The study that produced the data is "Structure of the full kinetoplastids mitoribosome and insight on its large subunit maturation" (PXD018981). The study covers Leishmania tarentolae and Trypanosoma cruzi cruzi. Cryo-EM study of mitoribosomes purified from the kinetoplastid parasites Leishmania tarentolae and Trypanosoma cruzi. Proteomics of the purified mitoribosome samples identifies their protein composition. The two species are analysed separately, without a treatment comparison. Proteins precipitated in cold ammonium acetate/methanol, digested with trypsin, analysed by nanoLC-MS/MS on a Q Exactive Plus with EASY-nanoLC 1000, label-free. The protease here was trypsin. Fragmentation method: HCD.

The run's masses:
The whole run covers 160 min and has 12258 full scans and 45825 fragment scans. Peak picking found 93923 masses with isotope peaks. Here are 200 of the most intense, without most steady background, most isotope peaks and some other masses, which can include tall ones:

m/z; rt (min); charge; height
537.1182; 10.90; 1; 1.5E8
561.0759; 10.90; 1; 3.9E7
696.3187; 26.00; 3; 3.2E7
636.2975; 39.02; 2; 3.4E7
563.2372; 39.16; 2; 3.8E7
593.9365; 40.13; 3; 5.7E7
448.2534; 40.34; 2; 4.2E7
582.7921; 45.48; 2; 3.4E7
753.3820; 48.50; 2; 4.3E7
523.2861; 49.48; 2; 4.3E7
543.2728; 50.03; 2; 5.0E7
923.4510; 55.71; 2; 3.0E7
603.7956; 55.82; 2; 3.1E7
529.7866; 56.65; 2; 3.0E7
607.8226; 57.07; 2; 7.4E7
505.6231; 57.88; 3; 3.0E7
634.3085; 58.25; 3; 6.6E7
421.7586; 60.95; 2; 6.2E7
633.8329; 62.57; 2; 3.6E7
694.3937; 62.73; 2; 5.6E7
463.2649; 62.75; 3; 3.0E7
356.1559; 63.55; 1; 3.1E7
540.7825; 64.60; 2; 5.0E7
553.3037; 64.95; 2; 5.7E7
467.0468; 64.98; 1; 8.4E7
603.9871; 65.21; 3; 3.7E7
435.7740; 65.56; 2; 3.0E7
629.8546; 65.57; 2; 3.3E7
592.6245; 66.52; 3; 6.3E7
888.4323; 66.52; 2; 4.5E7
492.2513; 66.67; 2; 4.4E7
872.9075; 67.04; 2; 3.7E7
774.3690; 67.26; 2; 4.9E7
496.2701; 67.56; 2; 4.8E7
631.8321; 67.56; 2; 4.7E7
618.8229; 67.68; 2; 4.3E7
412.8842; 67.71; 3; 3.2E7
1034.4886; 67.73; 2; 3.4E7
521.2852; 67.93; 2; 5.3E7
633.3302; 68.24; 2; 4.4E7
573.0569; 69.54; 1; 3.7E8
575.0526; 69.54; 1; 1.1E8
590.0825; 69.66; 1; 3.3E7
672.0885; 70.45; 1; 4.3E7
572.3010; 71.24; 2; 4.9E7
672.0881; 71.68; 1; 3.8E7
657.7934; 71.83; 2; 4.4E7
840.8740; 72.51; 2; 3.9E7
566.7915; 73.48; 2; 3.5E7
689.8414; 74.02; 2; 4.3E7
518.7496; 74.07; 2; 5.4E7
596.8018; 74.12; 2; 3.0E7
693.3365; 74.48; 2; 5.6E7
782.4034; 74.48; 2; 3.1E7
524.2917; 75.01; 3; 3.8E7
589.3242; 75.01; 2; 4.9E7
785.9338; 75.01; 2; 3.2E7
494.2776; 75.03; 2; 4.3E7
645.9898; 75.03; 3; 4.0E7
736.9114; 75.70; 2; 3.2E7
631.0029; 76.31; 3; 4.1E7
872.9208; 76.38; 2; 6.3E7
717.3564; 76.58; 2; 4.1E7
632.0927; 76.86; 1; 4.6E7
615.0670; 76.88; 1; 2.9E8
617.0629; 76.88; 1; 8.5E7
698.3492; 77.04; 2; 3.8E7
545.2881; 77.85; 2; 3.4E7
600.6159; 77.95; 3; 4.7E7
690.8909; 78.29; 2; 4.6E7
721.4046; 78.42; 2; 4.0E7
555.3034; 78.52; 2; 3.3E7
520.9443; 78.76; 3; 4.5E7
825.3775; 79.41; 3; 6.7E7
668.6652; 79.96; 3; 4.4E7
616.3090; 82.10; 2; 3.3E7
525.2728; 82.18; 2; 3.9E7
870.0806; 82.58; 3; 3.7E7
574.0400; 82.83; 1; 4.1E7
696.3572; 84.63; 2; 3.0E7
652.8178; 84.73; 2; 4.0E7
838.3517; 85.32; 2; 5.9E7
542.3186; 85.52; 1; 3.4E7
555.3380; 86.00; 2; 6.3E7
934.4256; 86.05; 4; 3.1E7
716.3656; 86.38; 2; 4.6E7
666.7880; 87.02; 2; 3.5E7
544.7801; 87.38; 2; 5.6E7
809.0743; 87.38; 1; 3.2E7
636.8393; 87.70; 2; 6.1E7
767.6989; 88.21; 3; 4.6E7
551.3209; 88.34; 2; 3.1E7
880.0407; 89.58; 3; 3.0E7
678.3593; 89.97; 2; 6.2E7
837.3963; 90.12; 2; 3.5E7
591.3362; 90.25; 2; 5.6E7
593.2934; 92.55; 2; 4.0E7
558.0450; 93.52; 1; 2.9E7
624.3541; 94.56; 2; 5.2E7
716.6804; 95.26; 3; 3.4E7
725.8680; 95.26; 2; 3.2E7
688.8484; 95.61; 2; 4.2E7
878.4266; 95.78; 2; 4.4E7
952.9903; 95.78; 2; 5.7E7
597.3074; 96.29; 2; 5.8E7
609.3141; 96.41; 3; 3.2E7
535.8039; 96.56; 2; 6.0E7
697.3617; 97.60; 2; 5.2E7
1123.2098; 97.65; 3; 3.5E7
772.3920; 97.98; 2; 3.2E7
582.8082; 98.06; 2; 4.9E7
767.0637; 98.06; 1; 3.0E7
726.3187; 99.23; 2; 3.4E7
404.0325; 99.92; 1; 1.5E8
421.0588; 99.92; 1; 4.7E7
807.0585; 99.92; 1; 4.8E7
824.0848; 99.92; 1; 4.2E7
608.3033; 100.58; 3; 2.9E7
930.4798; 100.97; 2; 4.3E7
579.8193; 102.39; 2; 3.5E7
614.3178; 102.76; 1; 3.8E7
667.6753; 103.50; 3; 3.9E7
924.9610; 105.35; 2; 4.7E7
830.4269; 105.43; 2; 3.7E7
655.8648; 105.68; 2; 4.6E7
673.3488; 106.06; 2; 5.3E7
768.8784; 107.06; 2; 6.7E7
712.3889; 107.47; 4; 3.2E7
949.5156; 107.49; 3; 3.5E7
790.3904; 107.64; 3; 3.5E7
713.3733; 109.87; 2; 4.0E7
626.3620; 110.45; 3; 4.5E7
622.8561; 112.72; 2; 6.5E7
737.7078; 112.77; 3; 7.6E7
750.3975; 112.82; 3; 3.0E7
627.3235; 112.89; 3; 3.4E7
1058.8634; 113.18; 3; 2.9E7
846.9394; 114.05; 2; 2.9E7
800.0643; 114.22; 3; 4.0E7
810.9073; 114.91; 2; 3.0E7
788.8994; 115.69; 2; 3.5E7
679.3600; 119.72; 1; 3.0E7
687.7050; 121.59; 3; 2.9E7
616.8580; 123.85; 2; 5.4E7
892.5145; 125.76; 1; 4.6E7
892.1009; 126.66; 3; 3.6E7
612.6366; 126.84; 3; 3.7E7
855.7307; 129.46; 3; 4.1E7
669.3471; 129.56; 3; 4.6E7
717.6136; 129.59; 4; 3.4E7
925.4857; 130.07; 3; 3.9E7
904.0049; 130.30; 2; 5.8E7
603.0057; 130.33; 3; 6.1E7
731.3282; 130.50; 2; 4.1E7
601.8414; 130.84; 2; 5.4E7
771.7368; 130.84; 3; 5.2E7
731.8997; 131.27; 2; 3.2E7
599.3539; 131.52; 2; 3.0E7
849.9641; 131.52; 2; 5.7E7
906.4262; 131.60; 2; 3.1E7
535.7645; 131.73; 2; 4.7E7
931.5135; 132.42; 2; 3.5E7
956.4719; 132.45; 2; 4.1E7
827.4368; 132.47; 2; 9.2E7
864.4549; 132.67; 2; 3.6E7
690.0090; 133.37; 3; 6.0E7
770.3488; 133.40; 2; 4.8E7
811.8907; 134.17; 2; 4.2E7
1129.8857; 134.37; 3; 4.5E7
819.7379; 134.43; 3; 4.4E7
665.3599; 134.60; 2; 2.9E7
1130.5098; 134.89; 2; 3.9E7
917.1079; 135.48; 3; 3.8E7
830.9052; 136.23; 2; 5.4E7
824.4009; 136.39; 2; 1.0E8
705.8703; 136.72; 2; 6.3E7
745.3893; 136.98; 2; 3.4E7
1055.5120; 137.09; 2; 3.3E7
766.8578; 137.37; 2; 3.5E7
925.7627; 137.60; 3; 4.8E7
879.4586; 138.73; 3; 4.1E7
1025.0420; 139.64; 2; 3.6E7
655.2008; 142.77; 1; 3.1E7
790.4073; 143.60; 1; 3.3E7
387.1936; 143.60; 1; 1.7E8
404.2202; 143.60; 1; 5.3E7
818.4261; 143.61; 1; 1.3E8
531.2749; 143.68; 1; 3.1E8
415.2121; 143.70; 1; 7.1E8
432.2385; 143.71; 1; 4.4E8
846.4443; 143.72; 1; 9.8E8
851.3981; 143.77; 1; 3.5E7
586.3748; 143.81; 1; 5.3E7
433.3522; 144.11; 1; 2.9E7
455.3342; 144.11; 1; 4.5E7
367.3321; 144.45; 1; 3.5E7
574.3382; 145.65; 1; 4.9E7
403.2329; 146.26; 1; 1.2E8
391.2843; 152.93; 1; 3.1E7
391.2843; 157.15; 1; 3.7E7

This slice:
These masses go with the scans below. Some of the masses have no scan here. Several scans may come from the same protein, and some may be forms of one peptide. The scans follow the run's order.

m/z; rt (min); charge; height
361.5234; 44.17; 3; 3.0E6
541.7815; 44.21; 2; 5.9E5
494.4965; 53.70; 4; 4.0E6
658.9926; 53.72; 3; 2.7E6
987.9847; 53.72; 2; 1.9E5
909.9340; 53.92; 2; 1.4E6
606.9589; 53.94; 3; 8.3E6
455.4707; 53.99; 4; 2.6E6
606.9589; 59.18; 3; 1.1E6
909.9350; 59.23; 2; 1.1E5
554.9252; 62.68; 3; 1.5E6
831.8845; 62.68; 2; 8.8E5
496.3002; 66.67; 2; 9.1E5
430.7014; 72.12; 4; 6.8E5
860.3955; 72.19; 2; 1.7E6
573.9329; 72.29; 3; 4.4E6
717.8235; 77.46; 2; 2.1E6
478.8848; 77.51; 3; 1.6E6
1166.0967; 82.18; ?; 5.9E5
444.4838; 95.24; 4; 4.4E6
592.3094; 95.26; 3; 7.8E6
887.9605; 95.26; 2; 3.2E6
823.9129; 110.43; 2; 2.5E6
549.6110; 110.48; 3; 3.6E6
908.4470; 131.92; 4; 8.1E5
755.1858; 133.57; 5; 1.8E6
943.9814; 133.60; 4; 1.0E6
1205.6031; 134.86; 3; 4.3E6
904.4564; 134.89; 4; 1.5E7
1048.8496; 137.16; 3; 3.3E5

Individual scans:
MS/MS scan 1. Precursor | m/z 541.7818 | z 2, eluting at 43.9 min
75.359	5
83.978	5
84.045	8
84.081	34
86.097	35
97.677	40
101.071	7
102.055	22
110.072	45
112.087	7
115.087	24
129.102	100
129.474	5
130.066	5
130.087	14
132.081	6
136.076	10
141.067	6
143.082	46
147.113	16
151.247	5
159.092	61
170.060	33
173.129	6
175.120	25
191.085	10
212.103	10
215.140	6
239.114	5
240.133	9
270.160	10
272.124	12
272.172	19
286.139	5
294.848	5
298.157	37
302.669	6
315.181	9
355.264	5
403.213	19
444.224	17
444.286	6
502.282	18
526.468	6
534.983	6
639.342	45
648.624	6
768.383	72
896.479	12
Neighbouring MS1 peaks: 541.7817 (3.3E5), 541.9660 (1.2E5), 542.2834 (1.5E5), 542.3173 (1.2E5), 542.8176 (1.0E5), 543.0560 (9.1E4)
Ions assigned: {"84.045": "immonium E-H2O", "84.081": "immonium K-NH3", "102.055": "immonium E", "110.072": "immonium H", "112.087": "immonium R-NH3", "159.092": "immonium W", "175.120": "y1", "272.172": "y2", "298.157": "b2-NH3", "315.181": "b2", "403.213": "y3", "444.224": "b3", "502.282": "y4", "639.342": "y5", "768.383": "y6", "896.479": "y7"}
Best hit: WKEHVMPR
ID confidence: very high, 99%
Other contenders: none close
Source protein: Large ribosomal subunit protein mL43 (LtaPh_3120200, A0A640KQ43)

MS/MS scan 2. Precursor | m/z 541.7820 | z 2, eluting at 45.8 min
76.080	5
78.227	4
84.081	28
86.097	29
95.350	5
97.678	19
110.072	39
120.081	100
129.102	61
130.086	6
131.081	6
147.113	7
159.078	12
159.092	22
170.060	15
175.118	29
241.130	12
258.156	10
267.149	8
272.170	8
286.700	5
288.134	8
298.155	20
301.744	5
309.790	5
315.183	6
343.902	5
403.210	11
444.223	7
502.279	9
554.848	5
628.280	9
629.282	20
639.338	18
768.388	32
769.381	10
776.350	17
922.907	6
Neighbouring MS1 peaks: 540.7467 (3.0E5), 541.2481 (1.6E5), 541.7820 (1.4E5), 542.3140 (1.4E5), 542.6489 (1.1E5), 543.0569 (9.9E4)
The same precursor as scan 1, but 2 min later. Recurring here: scan 1's b2, b3, y1, y2, y3, y4, y5 and y6.
Ions assigned: {"84.081": "immonium K-NH3", "110.072": "immonium H", "159.092": "immonium W", "175.118": "y1", "272.170": "y2", "298.155": "b2-NH3", "315.183": "b2", "403.210": "y3", "444.223": "b3", "502.279": "y4", "639.338": "y5", "768.388": "y6"}
Best hit: WKEHVMPR
ID confidence: very high, 99%
Other contenders: none close
Source protein: Large ribosomal subunit protein mL43 (LtaPh_3120200, A0A640KQ43)

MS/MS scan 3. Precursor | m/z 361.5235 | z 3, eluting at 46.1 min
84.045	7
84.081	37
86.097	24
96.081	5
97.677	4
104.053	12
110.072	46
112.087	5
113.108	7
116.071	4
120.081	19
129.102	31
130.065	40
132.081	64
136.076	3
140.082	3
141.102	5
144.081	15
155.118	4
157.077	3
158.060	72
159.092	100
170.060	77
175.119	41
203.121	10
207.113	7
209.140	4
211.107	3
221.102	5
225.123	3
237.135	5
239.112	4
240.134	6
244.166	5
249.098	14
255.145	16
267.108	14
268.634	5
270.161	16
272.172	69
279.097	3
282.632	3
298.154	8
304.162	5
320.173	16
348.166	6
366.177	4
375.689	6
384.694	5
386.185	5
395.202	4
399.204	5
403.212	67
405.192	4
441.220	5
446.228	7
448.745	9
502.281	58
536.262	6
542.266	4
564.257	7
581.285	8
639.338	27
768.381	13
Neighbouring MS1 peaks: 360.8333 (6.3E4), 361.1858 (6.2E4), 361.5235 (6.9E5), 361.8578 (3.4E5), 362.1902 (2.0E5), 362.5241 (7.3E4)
Same neutral mass as scan 1, at another charge, but 2 min later. Recurring here: scan 1's y1, y2, y3, y4, y5 and y6.
Ions assigned: {"84.045": "immonium E-H2O", "84.081": "immonium K-NH3", "104.053": "immonium M", "110.072": "immonium H", "112.087": "immonium R-NH3", "159.092": "immonium W", "175.119": "y1", "209.140": "internal HV-CO", "237.135": "internal HV", "239.112": "internal EH-CO", "249.098": "internal EH-H2O", "255.145": "y2-NH3", "267.108": "internal EH", "272.172": "y2", "282.632": "b4-NH3++", "298.154": "b2-NH3", "320.173": "y5++", "348.166": "internal EHV-H2O", "366.177": "internal EHV", "375.689": "y6-H2O++", "384.694": "y6++", "386.185": "y3-NH3", "395.202": "internal KEH", "403.212": "y3", "448.745": "y7++", "502.281": "y4", "564.257": "b4-NH3", "581.285": "b4", "639.338": "y5", "768.381": "y6"}
Best hit: WKEHVMPR
ID confidence: very high, 99%
Other contenders: none close
Source protein: Large ribosomal subunit protein mL43 (LtaPh_3120200, A0A640KQ43)

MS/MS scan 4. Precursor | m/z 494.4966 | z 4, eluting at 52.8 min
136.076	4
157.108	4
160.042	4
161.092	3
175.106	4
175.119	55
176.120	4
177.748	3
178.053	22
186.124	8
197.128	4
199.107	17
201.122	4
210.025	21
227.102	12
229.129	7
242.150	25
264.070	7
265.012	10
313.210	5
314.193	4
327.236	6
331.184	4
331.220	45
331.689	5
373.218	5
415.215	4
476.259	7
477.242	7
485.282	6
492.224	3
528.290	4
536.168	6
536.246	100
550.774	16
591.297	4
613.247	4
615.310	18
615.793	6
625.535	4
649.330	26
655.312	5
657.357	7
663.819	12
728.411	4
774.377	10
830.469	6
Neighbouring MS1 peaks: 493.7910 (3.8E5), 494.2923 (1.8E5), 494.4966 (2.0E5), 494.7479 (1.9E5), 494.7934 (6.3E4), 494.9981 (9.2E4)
Ions assigned: {"136.076": "immonium Y", "157.108": "y1-H2O", "175.119": "y1", "176.120": "y1 isotope", "199.107": "internal PE-CO", "227.102": "internal PE", "313.210": "y2-H2O", "314.193": "y2-NH3", "331.220": "y2", "536.246": "b4", "550.774": "y9++", "649.330": "b5", "655.312": "y11-NH3++", "663.819": "y11++"}
Best hit: RYTDIPETSTDEVHRR
ID confidence: high, 90%
Other contenders: none close
Source protein: Large ribosomal subunit protein mL43 (LtaPh_3120200, A0A640KQ43)

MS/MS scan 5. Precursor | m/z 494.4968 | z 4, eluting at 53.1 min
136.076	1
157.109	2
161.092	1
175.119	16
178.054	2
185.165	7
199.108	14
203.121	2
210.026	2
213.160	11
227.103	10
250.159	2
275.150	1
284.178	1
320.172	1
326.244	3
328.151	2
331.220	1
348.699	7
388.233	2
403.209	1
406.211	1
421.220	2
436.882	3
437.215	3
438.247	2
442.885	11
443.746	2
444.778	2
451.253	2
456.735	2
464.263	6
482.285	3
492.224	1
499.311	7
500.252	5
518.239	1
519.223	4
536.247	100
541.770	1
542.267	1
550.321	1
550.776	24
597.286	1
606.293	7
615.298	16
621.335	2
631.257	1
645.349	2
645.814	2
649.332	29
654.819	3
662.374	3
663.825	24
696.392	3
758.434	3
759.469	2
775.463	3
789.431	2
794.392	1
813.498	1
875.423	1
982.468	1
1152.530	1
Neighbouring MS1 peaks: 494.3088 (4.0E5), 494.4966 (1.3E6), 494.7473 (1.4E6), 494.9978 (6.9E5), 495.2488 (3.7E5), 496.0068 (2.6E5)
The same precursor as scan 4 and at about the same time. Shared peaks include that scan's b4, b5, y1, y2, y9++ and y11++.
Ions assigned: {"136.076": "immonium Y", "157.109": "y1-H2O", "175.119": "y1", "199.108": "internal PE-CO", "227.103": "internal PE", "284.178": "y4++", "320.172": "b2", "328.151": "internal PET", "331.220": "y2", "348.699": "y5++", "403.209": "b3-H2O", "406.211": "y6++", "421.220": "b3", "442.885": "y11+++", "451.253": "y3-NH3", "456.735": "y7++", "500.252": "y8++", "518.239": "b4-H2O", "519.223": "b4-NH3", "536.247": "b4", "541.770": "y9-H2O++", "542.267": "y9-NH3++", "550.321": "y4-NH3", "550.776": "y9++", "606.293": "y10-H2O++", "615.298": "y10++", "621.335": "a5", "631.257": "internal PETSTD", "649.332": "b5", "654.819": "y11-H2O++", "663.825": "y11++", "696.392": "y5", "794.392": "y6-NH3", "875.423": "b7", "982.468": "y8-NH3"}
Best hit: RYTDIPETSTDEVHRR
ID confidence: very high, 99%
Other contenders: none close
Source protein: Large ribosomal subunit protein mL43 (LtaPh_3120200, A0A640KQ43)

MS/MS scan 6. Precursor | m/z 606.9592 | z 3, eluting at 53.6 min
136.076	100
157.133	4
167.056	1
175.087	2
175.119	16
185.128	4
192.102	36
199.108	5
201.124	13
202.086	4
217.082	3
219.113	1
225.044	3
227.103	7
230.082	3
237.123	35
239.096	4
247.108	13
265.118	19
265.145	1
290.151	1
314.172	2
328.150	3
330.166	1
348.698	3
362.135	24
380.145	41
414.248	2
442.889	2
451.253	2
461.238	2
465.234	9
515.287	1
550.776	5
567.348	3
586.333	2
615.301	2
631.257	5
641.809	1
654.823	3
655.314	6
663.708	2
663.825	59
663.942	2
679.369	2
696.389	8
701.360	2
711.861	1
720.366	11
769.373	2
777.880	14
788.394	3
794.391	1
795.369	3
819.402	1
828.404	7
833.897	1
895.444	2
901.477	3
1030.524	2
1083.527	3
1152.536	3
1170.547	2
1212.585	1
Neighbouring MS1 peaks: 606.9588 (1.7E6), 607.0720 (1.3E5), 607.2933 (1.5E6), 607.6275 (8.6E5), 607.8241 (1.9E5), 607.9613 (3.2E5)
Relative to scan 4, this peptide measures about 156.10 Da lighter. Recurring here: scan 4's y1, y9++ and y11++. Shifted by that mass: scan 4's b4 to 380.145 (b3 here).
Ions assigned: {"136.076": "immonium Y", "175.119": "y1", "199.108": "internal PE-CO", "217.082": "internal TD", "227.103": "internal PE", "237.123": "a2", "247.108": "b2-H2O", "265.118": "b2", "328.150": "internal PET", "330.166": "internal TDI", "348.698": "y5++", "362.135": "b3-H2O", "380.145": "b3", "451.253": "y3-NH3", "550.776": "y9++", "567.348": "y4", "615.301": "y10++", "631.257": "internal PETSTD", "654.823": "y11-H2O++", "655.314": "y11-NH3++", "663.825": "y11++", "679.369": "y5-NH3", "696.389": "y5", "720.366": "y12++", "769.373": "y13-NH3++", "777.880": "y13++", "794.391": "y6-NH3", "819.402": "y14-H2O++", "828.404": "y14++", "895.444": "y7-NH3", "1083.527": "y9-NH3"}
Best hit: YTDIPETSTDEVHRR
ID confidence: very high, 99%
Other contenders: none close
Source protein: Large ribosomal subunit protein mL43 (LtaPh_3120200, A0A640KQ43)
Looks chimeric with: ALELAQQGAEGK, 2+, precursor 607.82. Ions: b2 185.128, b3 314.172, y5 461.238, y8 788.394, y9 901.477, y10 1030.524

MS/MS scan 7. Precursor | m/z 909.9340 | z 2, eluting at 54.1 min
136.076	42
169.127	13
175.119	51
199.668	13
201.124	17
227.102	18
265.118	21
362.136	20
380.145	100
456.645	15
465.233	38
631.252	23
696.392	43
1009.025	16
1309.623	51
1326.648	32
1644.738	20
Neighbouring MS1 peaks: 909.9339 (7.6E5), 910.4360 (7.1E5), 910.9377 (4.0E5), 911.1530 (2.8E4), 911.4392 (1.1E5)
Same neutral mass as scan 6, at another charge. The peaks in common include scan 6's b2, b3, y1 and y5.
Ions assigned: {"136.076": "immonium Y", "175.119": "y1", "227.102": "internal PE", "265.118": "b2", "362.136": "b3-H2O", "380.145": "b3", "696.392": "y5", "1309.623": "y11-NH3", "1326.648": "y11", "1644.738": "b14"}
Best hit: YTDIPETSTDEVHRR
ID confidence: high, 90%
Other contenders: none close
Source protein: Large ribosomal subunit protein mL43 (LtaPh_3120200, A0A640KQ43)

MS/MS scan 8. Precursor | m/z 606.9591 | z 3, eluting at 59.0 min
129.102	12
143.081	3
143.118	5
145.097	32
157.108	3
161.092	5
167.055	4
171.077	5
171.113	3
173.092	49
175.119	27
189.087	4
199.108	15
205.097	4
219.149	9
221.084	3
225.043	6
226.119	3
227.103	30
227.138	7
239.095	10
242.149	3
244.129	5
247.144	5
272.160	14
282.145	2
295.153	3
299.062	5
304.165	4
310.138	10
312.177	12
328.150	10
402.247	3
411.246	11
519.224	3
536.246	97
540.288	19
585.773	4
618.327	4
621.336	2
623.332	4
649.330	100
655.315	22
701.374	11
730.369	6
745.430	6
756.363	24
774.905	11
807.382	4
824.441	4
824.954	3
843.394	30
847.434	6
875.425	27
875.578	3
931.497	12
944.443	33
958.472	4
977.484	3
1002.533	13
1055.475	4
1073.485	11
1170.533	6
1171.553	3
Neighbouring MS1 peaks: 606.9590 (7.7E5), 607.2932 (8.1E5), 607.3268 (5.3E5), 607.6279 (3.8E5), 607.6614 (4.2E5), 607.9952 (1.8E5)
Relative to scan 4, this peptide measures about 156.10 Da lighter. Shared peaks include scan 4's b4, b5 and y1. Shifted by that mass, divided by the ion's charge: that scan's y11++ to 585.773 (y10++ here).
Ions assigned: {"157.108": "y1-H2O", "161.092": "internal TS-CO", "171.077": "internal TS-H2O", "175.119": "y1", "189.087": "internal TS", "199.108": "internal PE-CO", "227.103": "internal PE", "295.153": "y2-NH3", "310.138": "internal PET-H2O", "312.177": "y2", "328.150": "internal PET", "411.246": "y3", "519.224": "b4-NH3", "536.246": "b4", "540.288": "y4", "585.773": "y10++", "621.336": "a5", "649.330": "b5", "655.315": "y5", "756.363": "y6", "843.394": "y7", "847.434": "a7", "875.425": "b7", "944.443": "y8", "1055.475": "y9-H2O", "1073.485": "y9", "1170.533": "y10"}
Best hit: RYTDIPETSTDEVHR
ID confidence: very high, 99%
Other contenders: none close
Source protein: Large ribosomal subunit protein mL43 (LtaPh_3120200, A0A640KQ43)
Looks chimeric with: TAVFGVDKAGETNKNLR, 3+, precursor 607.33. Ions: b2 173.092, b3 272.160, y3 402.247, y6 745.430, y8 931.497, y9 1002.533

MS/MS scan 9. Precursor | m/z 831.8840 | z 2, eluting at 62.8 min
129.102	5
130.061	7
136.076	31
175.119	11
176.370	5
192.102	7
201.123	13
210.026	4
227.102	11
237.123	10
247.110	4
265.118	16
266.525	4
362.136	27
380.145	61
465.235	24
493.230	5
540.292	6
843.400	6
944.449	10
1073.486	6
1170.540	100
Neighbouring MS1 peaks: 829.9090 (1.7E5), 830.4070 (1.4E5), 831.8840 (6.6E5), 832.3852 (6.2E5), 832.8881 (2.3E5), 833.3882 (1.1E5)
Against scan 7, this peptide measures about 156.10 Da lighter. The peaks in common include that scan's b2, b3 and y1. Shifted by that mass: that scan's y5 to 540.292 (y4 here), y11 to 1170.540 (y10 here).
Ions assigned: {"136.076": "immonium Y", "175.119": "y1", "227.102": "internal PE", "237.123": "a2", "247.110": "b2-H2O", "265.118": "b2", "362.136": "b3-H2O", "380.145": "b3", "465.235": "a4", "493.230": "b4", "540.292": "y4", "843.400": "y7", "944.449": "y8", "1073.486": "y9", "1170.540": "y10"}
Best hit: YTDIPETSTDEVHR
ID confidence: very high, 99%
Other contenders: none close
Source protein: Large ribosomal subunit protein mL43 (LtaPh_3120200, A0A640KQ43)

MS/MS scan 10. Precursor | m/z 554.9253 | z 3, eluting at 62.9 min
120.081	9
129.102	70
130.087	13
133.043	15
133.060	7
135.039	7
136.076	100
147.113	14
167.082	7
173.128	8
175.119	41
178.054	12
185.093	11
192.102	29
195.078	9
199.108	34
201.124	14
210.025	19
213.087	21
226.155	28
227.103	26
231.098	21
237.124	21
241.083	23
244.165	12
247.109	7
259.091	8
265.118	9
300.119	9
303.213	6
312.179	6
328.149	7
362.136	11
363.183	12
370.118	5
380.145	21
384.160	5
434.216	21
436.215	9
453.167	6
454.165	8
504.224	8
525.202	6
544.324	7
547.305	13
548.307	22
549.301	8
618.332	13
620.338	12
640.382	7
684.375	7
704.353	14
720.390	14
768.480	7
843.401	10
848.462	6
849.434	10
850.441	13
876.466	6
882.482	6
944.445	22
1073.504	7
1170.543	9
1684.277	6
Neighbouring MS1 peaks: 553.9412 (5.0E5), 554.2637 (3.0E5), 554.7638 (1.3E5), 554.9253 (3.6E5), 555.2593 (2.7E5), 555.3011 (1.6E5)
Same neutral mass as scan 9, in a different charge state and at about the same time. The peaks in common include scan 9's b2, b3, y1, y7, y8, y9 and y10.
Ions assigned: {"136.076": "immonium Y", "175.119": "y1", "237.124": "a2", "247.109": "b2-H2O", "265.118": "b2", "312.179": "y2", "328.149": "internal PET", "362.136": "b3-H2O", "380.145": "b3", "843.401": "y7", "944.445": "y8", "1073.504": "y9", "1170.543": "y10"}
Best hit: YTDIPETSTDEVHR
ID confidence: very high, 99%
Other contenders: none close
Source protein: Large ribosomal subunit protein mL43 (LtaPh_3120200, A0A640KQ43)

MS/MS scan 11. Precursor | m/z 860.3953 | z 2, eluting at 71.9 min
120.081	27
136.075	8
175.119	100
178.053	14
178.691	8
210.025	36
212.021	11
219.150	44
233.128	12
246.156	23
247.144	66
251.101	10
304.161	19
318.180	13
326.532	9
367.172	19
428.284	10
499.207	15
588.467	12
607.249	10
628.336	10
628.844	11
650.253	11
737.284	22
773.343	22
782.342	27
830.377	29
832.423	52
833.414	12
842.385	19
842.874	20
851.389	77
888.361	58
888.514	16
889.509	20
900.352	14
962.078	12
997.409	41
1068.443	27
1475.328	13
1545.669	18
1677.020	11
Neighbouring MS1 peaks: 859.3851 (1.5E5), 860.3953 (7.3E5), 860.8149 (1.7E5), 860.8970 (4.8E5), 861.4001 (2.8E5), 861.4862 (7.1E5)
Ions assigned: {"175.119": "y1", "304.161": "y2", "628.336": "y4-H2O", "773.343": "b6", "832.423": "y5", "851.389": "parent-H2O++", "888.361": "b7", "1545.669": "b11"}
Best hit: ETQREEDWWRER
ID confidence: high, 90%
Other contenders: none close
Source protein: Large ribosomal subunit protein mL43 (LtaPh_3120200, A0A640KQ43)

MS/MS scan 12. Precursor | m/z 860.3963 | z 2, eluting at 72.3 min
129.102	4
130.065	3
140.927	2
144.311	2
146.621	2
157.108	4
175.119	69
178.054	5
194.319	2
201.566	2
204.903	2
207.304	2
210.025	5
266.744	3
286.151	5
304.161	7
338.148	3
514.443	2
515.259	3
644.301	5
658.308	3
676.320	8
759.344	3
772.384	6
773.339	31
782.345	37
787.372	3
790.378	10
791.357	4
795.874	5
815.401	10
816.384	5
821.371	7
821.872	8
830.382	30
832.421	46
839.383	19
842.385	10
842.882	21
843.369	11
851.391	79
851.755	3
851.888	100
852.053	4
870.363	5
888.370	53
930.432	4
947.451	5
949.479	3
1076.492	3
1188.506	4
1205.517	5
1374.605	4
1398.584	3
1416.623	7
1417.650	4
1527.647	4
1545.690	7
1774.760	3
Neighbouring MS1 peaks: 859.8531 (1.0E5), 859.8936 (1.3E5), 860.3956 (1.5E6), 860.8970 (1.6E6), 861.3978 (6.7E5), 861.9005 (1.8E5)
The same precursor as scan 11 and at about the same time. Shared peaks include that scan's b6, b7, y1, y2 and y5.
Ions assigned: {"157.108": "y1-H2O", "175.119": "y1", "286.151": "y2-H2O", "304.161": "y2", "515.259": "b4", "644.301": "b5", "658.308": "internal WWRE", "773.339": "b6", "795.874": "y11++", "815.401": "y5-NH3", "832.421": "y5", "851.391": "parent-H2O++", "851.888": "parent-NH3++", "870.363": "b7-H2O", "888.370": "b7", "930.432": "y6-NH3", "947.451": "y6", "1076.492": "y7", "1188.506": "y8-NH3", "1416.623": "b10", "1527.647": "b11-H2O"}
Best hit: ETQREEDWWRER
ID confidence: very high, 99%
Other contenders: none close
Source protein: Large ribosomal subunit protein mL43 (LtaPh_3120200, A0A640KQ43)

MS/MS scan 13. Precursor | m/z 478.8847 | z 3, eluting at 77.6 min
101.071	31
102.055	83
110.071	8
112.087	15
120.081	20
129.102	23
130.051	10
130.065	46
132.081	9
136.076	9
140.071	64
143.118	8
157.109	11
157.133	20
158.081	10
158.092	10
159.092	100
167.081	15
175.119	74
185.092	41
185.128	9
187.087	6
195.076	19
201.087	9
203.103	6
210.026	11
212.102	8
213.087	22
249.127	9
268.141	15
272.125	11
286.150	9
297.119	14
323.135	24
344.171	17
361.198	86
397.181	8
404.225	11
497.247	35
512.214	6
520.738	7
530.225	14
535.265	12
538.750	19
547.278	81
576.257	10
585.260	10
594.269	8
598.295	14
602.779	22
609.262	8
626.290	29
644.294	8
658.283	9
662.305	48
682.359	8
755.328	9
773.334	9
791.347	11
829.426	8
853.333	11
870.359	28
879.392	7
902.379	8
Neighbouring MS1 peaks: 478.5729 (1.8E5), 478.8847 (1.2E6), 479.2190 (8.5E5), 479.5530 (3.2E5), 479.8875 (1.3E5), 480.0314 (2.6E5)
Against scan 12, this peptide measures about 285.15 Da lighter. Recurring here: that scan's b5 and y1. Moved by the same mass: scan 12's y5 to 547.278 (y3 here), y6 to 662.305 (y4 here), y7 to 791.347 (y5 here).
Ions assigned: {"101.071": "immonium Q", "102.055": "a1", "112.087": "immonium R-NH3", "157.109": "y1-H2O", "158.092": "y1-NH3", "159.092": "immonium W", "175.119": "y1", "203.103": "a2", "213.087": "b2-H2O", "249.127": "b4-H2O++", "268.141": "internal RE-H2O", "286.150": "internal RE", "344.171": "y2-NH3", "361.198": "y2", "497.247": "b4-H2O", "538.750": "y7++", "547.278": "y3", "594.269": "y8-NH3++", "602.779": "y8++", "626.290": "b5-H2O", "644.294": "b5", "662.305": "y4", "755.328": "b6-H2O", "791.347": "y5", "870.359": "b7-H2O", "902.379": "y6-H2O"}
Best hit: ETQREEDWWR
ID confidence: very high, 99%
Other contenders: none close
Source protein: Large ribosomal subunit protein mL43 (LtaPh_3120200, A0A640KQ43)

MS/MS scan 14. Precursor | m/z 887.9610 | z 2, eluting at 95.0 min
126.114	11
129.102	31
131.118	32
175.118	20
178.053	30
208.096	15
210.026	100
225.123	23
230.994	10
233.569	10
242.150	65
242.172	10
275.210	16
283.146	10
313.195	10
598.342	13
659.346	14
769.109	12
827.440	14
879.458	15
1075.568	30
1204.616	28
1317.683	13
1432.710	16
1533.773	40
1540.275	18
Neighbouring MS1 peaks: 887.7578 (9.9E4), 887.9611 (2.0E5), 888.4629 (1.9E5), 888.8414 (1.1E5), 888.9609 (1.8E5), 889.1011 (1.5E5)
Ions assigned: {"129.102": "y1-H2O", "225.123": "b2-NH3", "242.150": "b2", "275.210": "y2", "598.342": "y4", "659.346": "y10++", "879.458": "parent-NH3++", "1075.568": "y8", "1204.616": "y9", "1317.683": "y10", "1432.710": "y11", "1533.773": "y12"}
Best hit: LQTDLEYNLSHWKK
ID confidence: very high, 99%
Other contenders: none close
Source protein: Large ribosomal subunit protein mL43 (LtaPh_3120200, A0A640KQ43)

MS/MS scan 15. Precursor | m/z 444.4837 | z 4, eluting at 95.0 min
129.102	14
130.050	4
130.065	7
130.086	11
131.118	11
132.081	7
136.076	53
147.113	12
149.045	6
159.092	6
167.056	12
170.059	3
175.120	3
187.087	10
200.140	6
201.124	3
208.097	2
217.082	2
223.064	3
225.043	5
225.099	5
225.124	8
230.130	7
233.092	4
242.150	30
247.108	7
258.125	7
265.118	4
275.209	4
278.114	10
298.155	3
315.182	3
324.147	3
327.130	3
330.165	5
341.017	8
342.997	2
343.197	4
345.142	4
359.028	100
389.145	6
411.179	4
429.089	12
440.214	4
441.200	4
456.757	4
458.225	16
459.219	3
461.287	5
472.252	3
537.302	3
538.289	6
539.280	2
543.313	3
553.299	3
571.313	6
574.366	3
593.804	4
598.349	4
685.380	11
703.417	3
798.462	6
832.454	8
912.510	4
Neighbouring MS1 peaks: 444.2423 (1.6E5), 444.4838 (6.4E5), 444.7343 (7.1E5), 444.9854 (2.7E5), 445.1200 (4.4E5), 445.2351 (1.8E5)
Same neutral mass as scan 14, in a different charge state and at about the same time. Recurring here: scan 14's b2, y2 and y4.
Ions assigned: {"129.102": "y1-H2O", "130.086": "y1-NH3", "136.076": "immonium Y", "147.113": "y1", "159.092": "immonium W", "225.124": "b2-NH3", "242.150": "b2", "275.209": "y2", "327.130": "internal QTD-H2O", "330.165": "internal TDL", "343.197": "b3", "345.142": "internal QTD", "411.179": "internal SHW", "440.214": "b4-H2O", "441.200": "b4-NH3", "456.757": "y7++", "458.225": "b4", "461.287": "y3", "538.289": "y8++", "543.313": "a5", "553.299": "b5-H2O", "571.313": "b5", "593.804": "y9-H2O++", "598.349": "y4", "685.380": "y5", "798.462": "y6", "912.510": "y7"}
Best hit: LQTDLEYNLSHWKK
ID confidence: very high, 99%
Other contenders: none close
Source protein: Large ribosomal subunit protein mL43 (LtaPh_3120200, A0A640KQ43)

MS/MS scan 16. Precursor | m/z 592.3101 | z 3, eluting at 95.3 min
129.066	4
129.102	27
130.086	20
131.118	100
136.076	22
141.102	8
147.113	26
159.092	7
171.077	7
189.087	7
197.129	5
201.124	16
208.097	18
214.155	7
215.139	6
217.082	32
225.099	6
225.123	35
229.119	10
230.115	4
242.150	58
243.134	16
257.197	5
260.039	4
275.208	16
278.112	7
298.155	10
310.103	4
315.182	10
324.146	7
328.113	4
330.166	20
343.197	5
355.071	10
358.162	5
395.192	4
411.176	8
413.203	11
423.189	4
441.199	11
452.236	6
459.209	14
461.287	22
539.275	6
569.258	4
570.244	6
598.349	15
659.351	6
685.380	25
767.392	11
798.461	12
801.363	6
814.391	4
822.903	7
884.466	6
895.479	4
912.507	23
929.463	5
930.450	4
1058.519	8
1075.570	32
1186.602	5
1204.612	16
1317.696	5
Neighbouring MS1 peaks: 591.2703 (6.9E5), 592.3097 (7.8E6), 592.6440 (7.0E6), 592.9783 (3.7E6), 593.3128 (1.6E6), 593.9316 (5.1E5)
The same neutral mass as scan 14, at another charge and at about the same time. The peaks in common include that scan's b2, y2, y4, y8, y9, y10 and y10++.
Ions assigned: {"129.102": "y1-H2O", "130.086": "y1-NH3", "136.076": "immonium Y", "147.113": "y1", "159.092": "immonium W", "189.087": "internal TD-CO", "201.124": "internal LS", "214.155": "a2", "215.139": "internal LE-CO", "217.082": "internal TD", "225.099": "internal SH", "225.123": "b2-NH3", "229.119": "internal DL", "230.115": "internal QT", "242.150": "b2", "243.134": "internal LE", "257.197": "y2-H2O", "275.208": "y2", "278.112": "internal YN", "315.182": "internal WK", "324.146": "internal HW", "330.166": "internal TDL", "343.197": "b3", "358.162": "internal DLE", "411.176": "internal SHW", "441.199": "b4-NH3", "459.209": "internal TDLE", "461.287": "y3", "539.275": "internal SHWK", "598.349": "y4", "659.351": "y10++", "685.380": "y5", "767.392": "y12++", "798.461": "y6", "822.903": "y13-NH3++", "895.479": "y7-NH3", "912.507": "y7", "1075.570": "y8", "1186.602": "y9-H2O", "1204.612": "y9", "1317.696": "y10"}
Best hit: LQTDLEYNLSHWKK
ID confidence: very high, 99%
Other contenders: none close
Source protein: Large ribosomal subunit protein mL43 (LtaPh_3120200, A0A640KQ43)

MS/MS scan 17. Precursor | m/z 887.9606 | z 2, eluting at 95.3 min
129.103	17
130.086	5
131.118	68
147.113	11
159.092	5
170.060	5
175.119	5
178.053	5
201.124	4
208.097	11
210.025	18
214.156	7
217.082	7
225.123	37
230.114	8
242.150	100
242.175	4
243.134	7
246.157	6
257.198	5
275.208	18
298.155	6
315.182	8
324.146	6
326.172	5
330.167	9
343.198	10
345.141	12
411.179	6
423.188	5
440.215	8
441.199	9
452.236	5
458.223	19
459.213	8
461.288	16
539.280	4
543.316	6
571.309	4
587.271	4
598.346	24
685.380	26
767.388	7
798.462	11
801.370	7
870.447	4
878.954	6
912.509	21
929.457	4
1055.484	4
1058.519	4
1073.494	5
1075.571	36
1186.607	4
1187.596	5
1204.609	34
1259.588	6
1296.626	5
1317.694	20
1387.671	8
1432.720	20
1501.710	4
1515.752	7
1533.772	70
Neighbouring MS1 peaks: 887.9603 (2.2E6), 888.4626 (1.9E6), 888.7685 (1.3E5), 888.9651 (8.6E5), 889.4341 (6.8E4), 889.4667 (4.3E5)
Same precursor as scan 14 and at about the same time. Shared peaks include that scan's b2, y2, y4, y8, y9, y10, y11 and y12.
Ions assigned: {"129.103": "y1-H2O", "130.086": "y1-NH3", "147.113": "y1", "159.092": "immonium W", "201.124": "internal LS", "214.156": "a2", "217.082": "internal TD", "225.123": "b2-NH3", "230.114": "internal QT", "242.150": "b2", "243.134": "internal LE", "257.198": "y2-H2O", "275.208": "y2", "315.182": "internal WK", "324.146": "internal HW", "326.172": "b3-NH3", "330.167": "internal TDL", "343.198": "b3", "345.141": "internal QTD", "411.179": "internal SHW", "440.215": "b4-H2O", "441.199": "b4-NH3", "458.223": "b4", "461.288": "y3", "543.316": "a5", "571.309": "b5", "598.346": "y4", "685.380": "y5", "767.388": "y12++", "798.462": "y6", "878.954": "parent-H2O++", "912.509": "y7", "1075.571": "y8", "1186.607": "y9-H2O", "1204.609": "y9", "1296.626": "b11-H2O", "1317.694": "y10", "1432.720": "y11", "1515.752": "y12-H2O", "1533.772": "y12"}
Best hit: LQTDLEYNLSHWKK
ID confidence: very high, 99%
Other contenders: none close
Source protein: Large ribosomal subunit protein mL43 (LtaPh_3120200, A0A640KQ43)

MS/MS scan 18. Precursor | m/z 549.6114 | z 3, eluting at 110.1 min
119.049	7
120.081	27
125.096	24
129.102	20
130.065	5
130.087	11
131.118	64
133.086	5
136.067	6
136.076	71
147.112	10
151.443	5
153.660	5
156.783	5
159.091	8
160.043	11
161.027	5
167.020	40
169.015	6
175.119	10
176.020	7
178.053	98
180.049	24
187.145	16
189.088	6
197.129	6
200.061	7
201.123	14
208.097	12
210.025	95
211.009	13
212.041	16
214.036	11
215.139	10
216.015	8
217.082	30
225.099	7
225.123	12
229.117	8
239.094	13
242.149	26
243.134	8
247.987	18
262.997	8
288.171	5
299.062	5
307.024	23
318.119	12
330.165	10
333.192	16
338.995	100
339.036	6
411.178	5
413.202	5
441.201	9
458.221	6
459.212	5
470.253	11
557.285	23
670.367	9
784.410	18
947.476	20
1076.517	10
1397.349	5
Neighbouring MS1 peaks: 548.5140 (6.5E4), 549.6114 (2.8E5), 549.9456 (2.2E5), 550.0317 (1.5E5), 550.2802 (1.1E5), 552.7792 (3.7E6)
Relative to scan 15, this peptide measures about 128.09 Da lighter. Recurring here: that scan's b2, b4 and y1. Moved by the same mass: scan 15's y3 to 333.192 (y2 here), y4 to 470.253 (y3 here), y5 to 557.285 (y4 here), y6 to 670.367 (y5 here), y7 to 784.410 (y6 here).
Ions assigned: {"129.102": "y1-H2O", "130.087": "y1-NH3", "136.076": "immonium Y", "147.112": "y1", "159.091": "immonium W", "225.123": "b2-NH3", "242.149": "b2", "330.165": "internal TDL", "333.192": "y2", "411.178": "internal SHW", "441.201": "b4-NH3", "458.221": "b4", "459.212": "internal TDLE", "470.253": "y3", "557.285": "y4", "670.367": "y5", "784.410": "y6", "947.476": "y7", "1076.517": "y8"}
Best hit: LQTDLEYNLSHWK
ID confidence: very high, 99%
Other contenders: none close
Source protein: Large ribosomal subunit protein mL43 (LtaPh_3120200, A0A640KQ43)

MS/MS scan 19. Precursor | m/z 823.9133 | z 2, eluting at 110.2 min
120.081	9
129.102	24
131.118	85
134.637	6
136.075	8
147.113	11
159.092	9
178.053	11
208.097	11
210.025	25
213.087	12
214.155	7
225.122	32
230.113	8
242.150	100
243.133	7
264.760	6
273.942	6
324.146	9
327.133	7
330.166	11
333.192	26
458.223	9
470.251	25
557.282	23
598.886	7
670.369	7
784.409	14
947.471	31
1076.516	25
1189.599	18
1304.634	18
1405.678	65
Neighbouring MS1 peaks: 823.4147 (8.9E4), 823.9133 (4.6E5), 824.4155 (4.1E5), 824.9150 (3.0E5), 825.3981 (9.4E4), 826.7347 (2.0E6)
The same neutral mass as scan 18, in a different charge state and at about the same time. Shared peaks include that scan's y1, y2, y3, y4, y5, y6, y7 and y8.
Ions assigned: {"129.102": "y1-H2O", "136.075": "immonium Y", "147.113": "y1", "159.092": "immonium W", "214.155": "a2", "225.122": "b2-NH3", "230.113": "internal QT", "242.150": "b2", "243.133": "internal LE", "324.146": "internal HW", "330.166": "internal TDL", "333.192": "y2", "458.223": "b4", "470.251": "y3", "557.282": "y4", "670.369": "y5", "784.409": "y6", "947.471": "y7", "1076.516": "y8", "1189.599": "y9", "1304.634": "y10", "1405.678": "y11"}
Best hit: LQTDLEYNLSHWK
ID confidence: very high, 99%
Other contenders: none close
Source protein: Large ribosomal subunit protein mL43 (LtaPh_3120200, A0A640KQ43)

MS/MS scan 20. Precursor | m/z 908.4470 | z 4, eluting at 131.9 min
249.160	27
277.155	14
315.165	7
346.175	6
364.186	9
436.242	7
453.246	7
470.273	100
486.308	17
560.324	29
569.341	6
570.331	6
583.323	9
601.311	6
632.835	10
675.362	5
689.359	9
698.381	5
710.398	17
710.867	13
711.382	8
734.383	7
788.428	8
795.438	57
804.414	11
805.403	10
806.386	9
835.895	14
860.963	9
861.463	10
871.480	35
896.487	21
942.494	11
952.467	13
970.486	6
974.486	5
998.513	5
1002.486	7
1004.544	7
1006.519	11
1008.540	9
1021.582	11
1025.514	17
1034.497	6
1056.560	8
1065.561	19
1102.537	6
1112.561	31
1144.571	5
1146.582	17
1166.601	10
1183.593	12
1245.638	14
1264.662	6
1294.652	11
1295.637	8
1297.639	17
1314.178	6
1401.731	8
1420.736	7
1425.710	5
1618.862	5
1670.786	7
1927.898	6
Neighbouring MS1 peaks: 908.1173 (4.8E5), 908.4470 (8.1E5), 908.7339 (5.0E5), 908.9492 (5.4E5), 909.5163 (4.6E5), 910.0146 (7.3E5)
Ions assigned: {"315.165": "b4", "632.835": "b13++", "710.398": "b8", "734.383": "y6", "835.895": "y15++", "970.486": "y18-CH4SO++", "974.486": "y26+++", "1002.486": "y18++", "1004.544": "b11-NH3", "1021.582": "b11", "1034.497": "y9", "1102.537": "y20++", "1146.582": "b22-H2O++", "1264.662": "b13", "1670.786": "y15"}
Best hit: TGVGRPAAPTLNEYSLFSVPDHSSLGQDAIDM(ox)LR
ID confidence: high, 90%
Other contenders: none close
Source protein: Large ribosomal subunit protein mL43 (LtaPh_3120200, A0A640KQ43)
Looks chimeric with: GFPFREAFLTQMNASETPEVPPTR, 3+, precursor 908.12. Ions: y4 470.273, y5 569.341, y6 698.381, y7 795.438, b7 805.403, y8 896.487, b8 952.467, b9 1065.561, y10 1112.561, b10 1166.601, y11 1183.593, y12 1297.639, b12 1425.710, b17 1927.898

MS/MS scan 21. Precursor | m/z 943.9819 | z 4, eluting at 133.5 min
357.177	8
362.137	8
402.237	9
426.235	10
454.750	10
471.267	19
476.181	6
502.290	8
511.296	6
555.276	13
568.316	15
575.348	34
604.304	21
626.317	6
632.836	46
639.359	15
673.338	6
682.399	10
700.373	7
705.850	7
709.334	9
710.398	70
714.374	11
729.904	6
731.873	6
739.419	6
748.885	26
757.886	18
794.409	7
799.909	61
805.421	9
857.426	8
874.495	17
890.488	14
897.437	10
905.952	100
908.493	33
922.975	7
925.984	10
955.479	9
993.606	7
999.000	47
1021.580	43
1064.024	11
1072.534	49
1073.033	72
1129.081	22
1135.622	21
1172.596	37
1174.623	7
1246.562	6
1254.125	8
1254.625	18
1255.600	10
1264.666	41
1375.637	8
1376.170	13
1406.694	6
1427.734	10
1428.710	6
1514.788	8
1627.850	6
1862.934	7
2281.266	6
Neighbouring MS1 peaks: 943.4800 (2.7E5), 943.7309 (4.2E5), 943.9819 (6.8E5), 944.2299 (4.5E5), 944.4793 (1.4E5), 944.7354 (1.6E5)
Ions assigned: {"357.177": "internal LNE", "402.237": "y6++", "426.235": "internal PTLN", "454.750": "b10++", "471.267": "b5", "502.290": "b11-H2O++", "511.296": "b11++", "555.276": "internal PTLNE", "568.316": "b6", "575.348": "y4", "604.304": "y16+++", "632.836": "b13++", "639.359": "b7", "673.338": "y5-NH3", "682.399": "a8", "705.850": "b14-NH3++", "710.398": "b8", "714.374": "b14++", "748.885": "b15-H2O++", "757.886": "b15++", "799.909": "y14++", "805.421": "b16-H2O++", "857.426": "y15++", "874.495": "y7", "890.488": "b10-H2O", "897.437": "y16-NH3++", "905.952": "y16++", "908.493": "b10", "922.975": "b18-NH3++", "955.479": "y17++", "999.000": "y18++", "1021.580": "b11", "1064.024": "y19-NH3++", "1072.534": "y19++", "1073.033": "y19++ isotope", "1129.081": "y20++", "1135.622": "b12", "1172.596": "y21++", "1254.125": "y22++", "1254.625": "y22++ isotope", "1264.666": "b13", "1427.734": "b14", "1514.788": "b15", "1627.850": "b16"}
Best hit: TGVGRPAAPTLNEYSLFSVPDHSSLGQDAIDMLRR with an M+2 precursor
ID confidence: very high, 99%
Other contenders: none close
Source protein: Large ribosomal subunit protein mL43 (LtaPh_3120200, A0A640KQ43)

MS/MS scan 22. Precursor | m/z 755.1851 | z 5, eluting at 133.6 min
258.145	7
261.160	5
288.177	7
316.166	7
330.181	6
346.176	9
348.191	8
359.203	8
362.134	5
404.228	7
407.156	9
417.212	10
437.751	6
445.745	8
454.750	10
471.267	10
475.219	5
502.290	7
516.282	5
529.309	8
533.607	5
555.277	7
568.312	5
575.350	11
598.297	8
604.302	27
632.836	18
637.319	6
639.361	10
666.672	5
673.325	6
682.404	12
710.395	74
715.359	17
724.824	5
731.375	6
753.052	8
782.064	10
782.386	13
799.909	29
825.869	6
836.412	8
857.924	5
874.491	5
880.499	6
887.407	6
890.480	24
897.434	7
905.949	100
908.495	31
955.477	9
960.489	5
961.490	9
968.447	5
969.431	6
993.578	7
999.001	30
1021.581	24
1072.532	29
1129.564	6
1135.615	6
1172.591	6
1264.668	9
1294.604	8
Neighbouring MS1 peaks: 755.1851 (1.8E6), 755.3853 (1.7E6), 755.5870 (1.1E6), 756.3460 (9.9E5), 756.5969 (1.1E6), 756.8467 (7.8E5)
Ions assigned: {"258.145": "b3", "261.160": "internal LF", "288.177": "y4++", "330.181": "internal SLF-H2O", "348.191": "internal SLF", "404.228": "b9++", "407.156": "internal NEY", "437.751": "y7++", "445.745": "b10-H2O++", "454.750": "b10++", "471.267": "b5", "502.290": "b11-H2O++", "533.607": "y14+++", "555.277": "internal PTLNE", "575.350": "y4", "604.302": "y16+++", "632.836": "b13++", "637.319": "y17+++", "639.361": "b7", "682.404": "a8", "710.395": "b8", "715.359": "y19+++", "731.375": "y13++", "753.052": "y20+++", "782.064": "y21+++", "799.909": "y14++", "836.412": "y22+++", "874.491": "y7", "880.499": "a10", "890.480": "b10-H2O", "897.434": "y16-NH3++", "905.949": "y16++", "908.495": "b10", "955.477": "y17++", "993.578": "a11", "999.001": "y18++", "1021.581": "b11", "1072.532": "y19++", "1135.615": "b12", "1172.591": "y21++", "1264.668": "b13"}
Best hit: TGVGRPAAPTLNEYSLFSVPDHSSLGQDAIDMLRR with an M+1 precursor
ID confidence: very high, 99%
Other contenders: none close
Source protein: Large ribosomal subunit protein mL43 (LtaPh_3120200, A0A640KQ43)

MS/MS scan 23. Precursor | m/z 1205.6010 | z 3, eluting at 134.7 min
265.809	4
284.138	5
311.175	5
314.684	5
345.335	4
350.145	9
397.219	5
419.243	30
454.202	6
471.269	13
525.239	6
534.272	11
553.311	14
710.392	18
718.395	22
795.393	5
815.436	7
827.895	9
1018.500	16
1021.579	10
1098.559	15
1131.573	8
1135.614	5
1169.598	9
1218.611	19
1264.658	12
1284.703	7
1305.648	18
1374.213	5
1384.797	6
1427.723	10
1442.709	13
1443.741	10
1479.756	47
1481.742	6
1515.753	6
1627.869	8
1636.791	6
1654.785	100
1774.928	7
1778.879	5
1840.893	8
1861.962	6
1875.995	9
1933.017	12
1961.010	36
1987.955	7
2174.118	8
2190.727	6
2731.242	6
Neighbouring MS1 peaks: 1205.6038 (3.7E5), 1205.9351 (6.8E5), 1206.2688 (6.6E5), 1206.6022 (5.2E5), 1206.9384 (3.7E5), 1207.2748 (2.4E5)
Relative to scan 20, the neutral mass is about 15.98 Da lighter. Shared peaks include scan 20's b8, b11 and b13. Shifted by that mass, divided by the ion's charge: scan 20's y6 to 718.395, y9 to 1018.500, y15 to 1654.785, y15++ to 827.895.
Ions assigned: {"311.175": "b7-H2O++", "350.145": "internal PDH", "419.243": "y3", "471.269": "b5", "534.272": "y4", "710.392": "b8", "718.395": "y6", "827.895": "y15++", "1018.500": "y9", "1021.579": "b11", "1131.573": "y10", "1135.614": "b12", "1218.611": "y11", "1264.658": "b13", "1305.648": "y12", "1427.723": "b14", "1442.709": "y13", "1515.753": "y28-NH3++", "1627.869": "b16", "1636.791": "y15-H2O", "1654.785": "y15", "1774.928": "b17", "1840.893": "y17", "1861.962": "b18", "1933.017": "a19", "1961.010": "b19", "1987.955": "y18"}
Best hit: TGVGRPAAPTLNEYSLFSVPDHSSLGQDAIDMLR
ID confidence: very high, 99%
Other contenders: none close
Source protein: Large ribosomal subunit protein mL43 (LtaPh_3120200, A0A640KQ43)
Looks chimeric with: GTSAHAWKWWHTQYPWLPNVAPADYVPPSPR, 3+, precursor 1205.93. Ions: b5 454.202, b6 525.239, y5 553.311, y7 815.436, y10 1098.559, y11 1169.598, y14 1479.756

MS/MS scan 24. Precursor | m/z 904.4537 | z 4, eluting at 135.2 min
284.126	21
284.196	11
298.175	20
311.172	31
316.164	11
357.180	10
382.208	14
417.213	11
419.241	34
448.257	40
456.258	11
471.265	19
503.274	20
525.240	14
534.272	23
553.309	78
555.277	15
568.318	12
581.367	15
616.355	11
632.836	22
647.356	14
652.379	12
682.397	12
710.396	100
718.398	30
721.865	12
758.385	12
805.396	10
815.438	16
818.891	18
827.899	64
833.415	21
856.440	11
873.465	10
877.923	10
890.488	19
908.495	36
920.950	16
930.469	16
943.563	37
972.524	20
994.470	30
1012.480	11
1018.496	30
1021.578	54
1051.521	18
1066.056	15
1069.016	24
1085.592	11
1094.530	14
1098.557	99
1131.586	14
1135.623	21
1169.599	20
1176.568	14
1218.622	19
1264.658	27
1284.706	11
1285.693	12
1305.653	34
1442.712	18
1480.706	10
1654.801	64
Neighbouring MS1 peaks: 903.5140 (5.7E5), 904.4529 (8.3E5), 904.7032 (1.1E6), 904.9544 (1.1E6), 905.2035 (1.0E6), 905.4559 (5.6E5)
Same neutral mass as scan 23, in a different charge state and at about the same time. Recurring here: scan 23's y6, y9, y10, y11, y12, y13, y15 and y15++.
Ions assigned: {"311.172": "b7-H2O++", "357.180": "internal LNE", "417.213": "y7++", "419.241": "y3", "471.265": "b5", "534.272": "y4", "555.277": "internal PTLNE", "568.318": "b6", "632.836": "b13++", "647.356": "y5", "682.397": "a8", "710.396": "b8", "718.398": "y6", "721.865": "y13++", "818.891": "y15-H2O++", "827.899": "y15++", "833.415": "y7", "890.488": "b10-H2O", "908.495": "b10", "920.950": "y17++", "994.470": "y18++", "1018.496": "y9", "1021.578": "b11", "1094.530": "y20++", "1131.586": "y10", "1135.623": "b12", "1218.622": "y11", "1264.658": "b13", "1305.653": "y12", "1442.712": "y13", "1654.801": "y15"}
Best hit: TGVGRPAAPTLNEYSLFSVPDHSSLGQDAIDMLR
ID confidence: very high, 99%
Other contenders: none close
Source protein: Large ribosomal subunit protein mL43 (LtaPh_3120200, A0A640KQ43)

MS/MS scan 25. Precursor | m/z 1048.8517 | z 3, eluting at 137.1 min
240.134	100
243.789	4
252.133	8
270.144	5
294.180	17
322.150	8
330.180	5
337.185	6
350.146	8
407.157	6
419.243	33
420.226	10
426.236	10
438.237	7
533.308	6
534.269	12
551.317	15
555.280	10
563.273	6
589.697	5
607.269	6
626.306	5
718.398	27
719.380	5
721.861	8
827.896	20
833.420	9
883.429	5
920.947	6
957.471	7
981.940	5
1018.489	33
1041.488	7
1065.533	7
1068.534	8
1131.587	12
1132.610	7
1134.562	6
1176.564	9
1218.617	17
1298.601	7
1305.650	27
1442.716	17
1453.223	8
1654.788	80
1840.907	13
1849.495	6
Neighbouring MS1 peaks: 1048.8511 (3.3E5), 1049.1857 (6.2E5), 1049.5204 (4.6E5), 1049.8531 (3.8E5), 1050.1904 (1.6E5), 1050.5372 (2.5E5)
Against scan 23, this peptide measures about 470.25 Da lighter. Shared peaks include that scan's y9, y10, y11, y12, y13, y15, y15++ and y17. Moved by the same mass: that scan's b14 to 957.471 (b9 here).
Ions assigned: {"240.134": "b3", "252.133": "internal APT-H2O", "270.144": "internal APT", "337.185": "b4", "350.146": "internal PDH", "407.157": "internal NEY", "419.243": "y3", "420.226": "b5-H2O", "426.236": "internal PTLN", "438.237": "b5", "533.308": "b6-H2O", "534.269": "y4", "551.317": "b6", "555.280": "internal PTLNE", "718.398": "y6", "721.861": "y13++", "827.896": "y15++", "833.420": "y7", "920.947": "y17++", "957.471": "b9", "1018.489": "y9", "1131.587": "y10", "1218.617": "y11", "1305.650": "y12", "1442.716": "y13", "1453.223": "y26++", "1654.788": "y15", "1840.907": "y17"}
Best hit: PAAPTLNEYSLFSVPDHSSLGQDAIDMLR
ID confidence: very high, 99%
Other contenders: none close
Source protein: Large ribosomal subunit protein mL43 (LtaPh_3120200, A0A640KQ43)

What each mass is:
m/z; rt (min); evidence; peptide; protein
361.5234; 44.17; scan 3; WKEHVMPR; Large ribosomal subunit protein mL43 (A0A640KQ43)
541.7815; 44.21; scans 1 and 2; WKEHVMPR; Large ribosomal subunit protein mL43 (A0A640KQ43)
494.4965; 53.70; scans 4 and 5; RYTDIPETSTDEVHRR; Large ribosomal subunit protein mL43 (A0A640KQ43)
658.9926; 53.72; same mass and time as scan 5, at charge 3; RYTDIPETSTDEVHRR; Large ribosomal subunit protein mL43 (A0A640KQ43)
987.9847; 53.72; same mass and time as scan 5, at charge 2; RYTDIPETSTDEVHRR; Large ribosomal subunit protein mL43 (A0A640KQ43)
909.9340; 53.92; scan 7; YTDIPETSTDEVHRR; Large ribosomal subunit protein mL43 (A0A640KQ43)
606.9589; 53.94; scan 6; YTDIPETSTDEVHRR; Large ribosomal subunit protein mL43 (A0A640KQ43)
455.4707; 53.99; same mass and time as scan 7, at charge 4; YTDIPETSTDEVHRR; Large ribosomal subunit protein mL43 (A0A640KQ43)
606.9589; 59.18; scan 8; RYTDIPETSTDEVHR; Large ribosomal subunit protein mL43 (A0A640KQ43)
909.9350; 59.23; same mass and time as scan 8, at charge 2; RYTDIPETSTDEVHR; Large ribosomal subunit protein mL43 (A0A640KQ43)
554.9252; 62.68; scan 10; YTDIPETSTDEVHR; Large ribosomal subunit protein mL43 (A0A640KQ43)
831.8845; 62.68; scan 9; YTDIPETSTDEVHR; Large ribosomal subunit protein mL43 (A0A640KQ43)
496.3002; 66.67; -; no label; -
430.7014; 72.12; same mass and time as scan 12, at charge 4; ETQREEDWWRER; Large ribosomal subunit protein mL43 (A0A640KQ43)
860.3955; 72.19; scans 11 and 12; ETQREEDWWRER; Large ribosomal subunit protein mL43 (A0A640KQ43)
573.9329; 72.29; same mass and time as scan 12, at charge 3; ETQREEDWWRER; Large ribosomal subunit protein mL43 (A0A640KQ43)
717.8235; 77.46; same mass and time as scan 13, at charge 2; ETQREEDWWR; Large ribosomal subunit protein mL43 (A0A640KQ43)
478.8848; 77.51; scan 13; ETQREEDWWR; Large ribosomal subunit protein mL43 (A0A640KQ43)
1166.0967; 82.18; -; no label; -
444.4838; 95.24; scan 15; LQTDLEYNLSHWKK; Large ribosomal subunit protein mL43 (A0A640KQ43)
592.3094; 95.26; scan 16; LQTDLEYNLSHWKK; Large ribosomal subunit protein mL43 (A0A640KQ43)
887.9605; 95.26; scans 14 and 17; LQTDLEYNLSHWKK; Large ribosomal subunit protein mL43 (A0A640KQ43)
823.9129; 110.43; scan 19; LQTDLEYNLSHWK; Large ribosomal subunit protein mL43 (A0A640KQ43)
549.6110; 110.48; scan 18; LQTDLEYNLSHWK; Large ribosomal subunit protein mL43 (A0A640KQ43)
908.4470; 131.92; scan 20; TGVGRPAAPTLNEYSLFSVPDHSSLGQDAIDM(ox)LR; Large ribosomal subunit protein mL43 (A0A640KQ43)
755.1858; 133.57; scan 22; TGVGRPAAPTLNEYSLFSVPDHSSLGQDAIDMLRR with an M+1 precursor; Large ribosomal subunit protein mL43 (A0A640KQ43)
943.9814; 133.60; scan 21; TGVGRPAAPTLNEYSLFSVPDHSSLGQDAIDMLRR with an M+2 precursor; Large ribosomal subunit protein mL43 (A0A640KQ43)
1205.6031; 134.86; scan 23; TGVGRPAAPTLNEYSLFSVPDHSSLGQDAIDMLR; Large ribosomal subunit protein mL43 (A0A640KQ43)
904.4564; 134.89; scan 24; TGVGRPAAPTLNEYSLFSVPDHSSLGQDAIDMLR; Large ribosomal subunit protein mL43 (A0A640KQ43)
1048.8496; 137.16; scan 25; PAAPTLNEYSLFSVPDHSSLGQDAIDMLR; Large ribosomal subunit protein mL43 (A0A640KQ43)

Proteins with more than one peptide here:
- Scans 1, 2, 3, 4, 5, 6, 7, 8, 9, 10, 11, 12, 13, 14, 15, 16, 17, 18, 19, 20, 21, 22, 23, 24 and 25: 12 peptides of Large ribosomal subunit protein mL43 (LtaPh_3120200, A0A640KQ43). These scans cover residues 166-203, 207-241 and 243-254 of its 262 residues.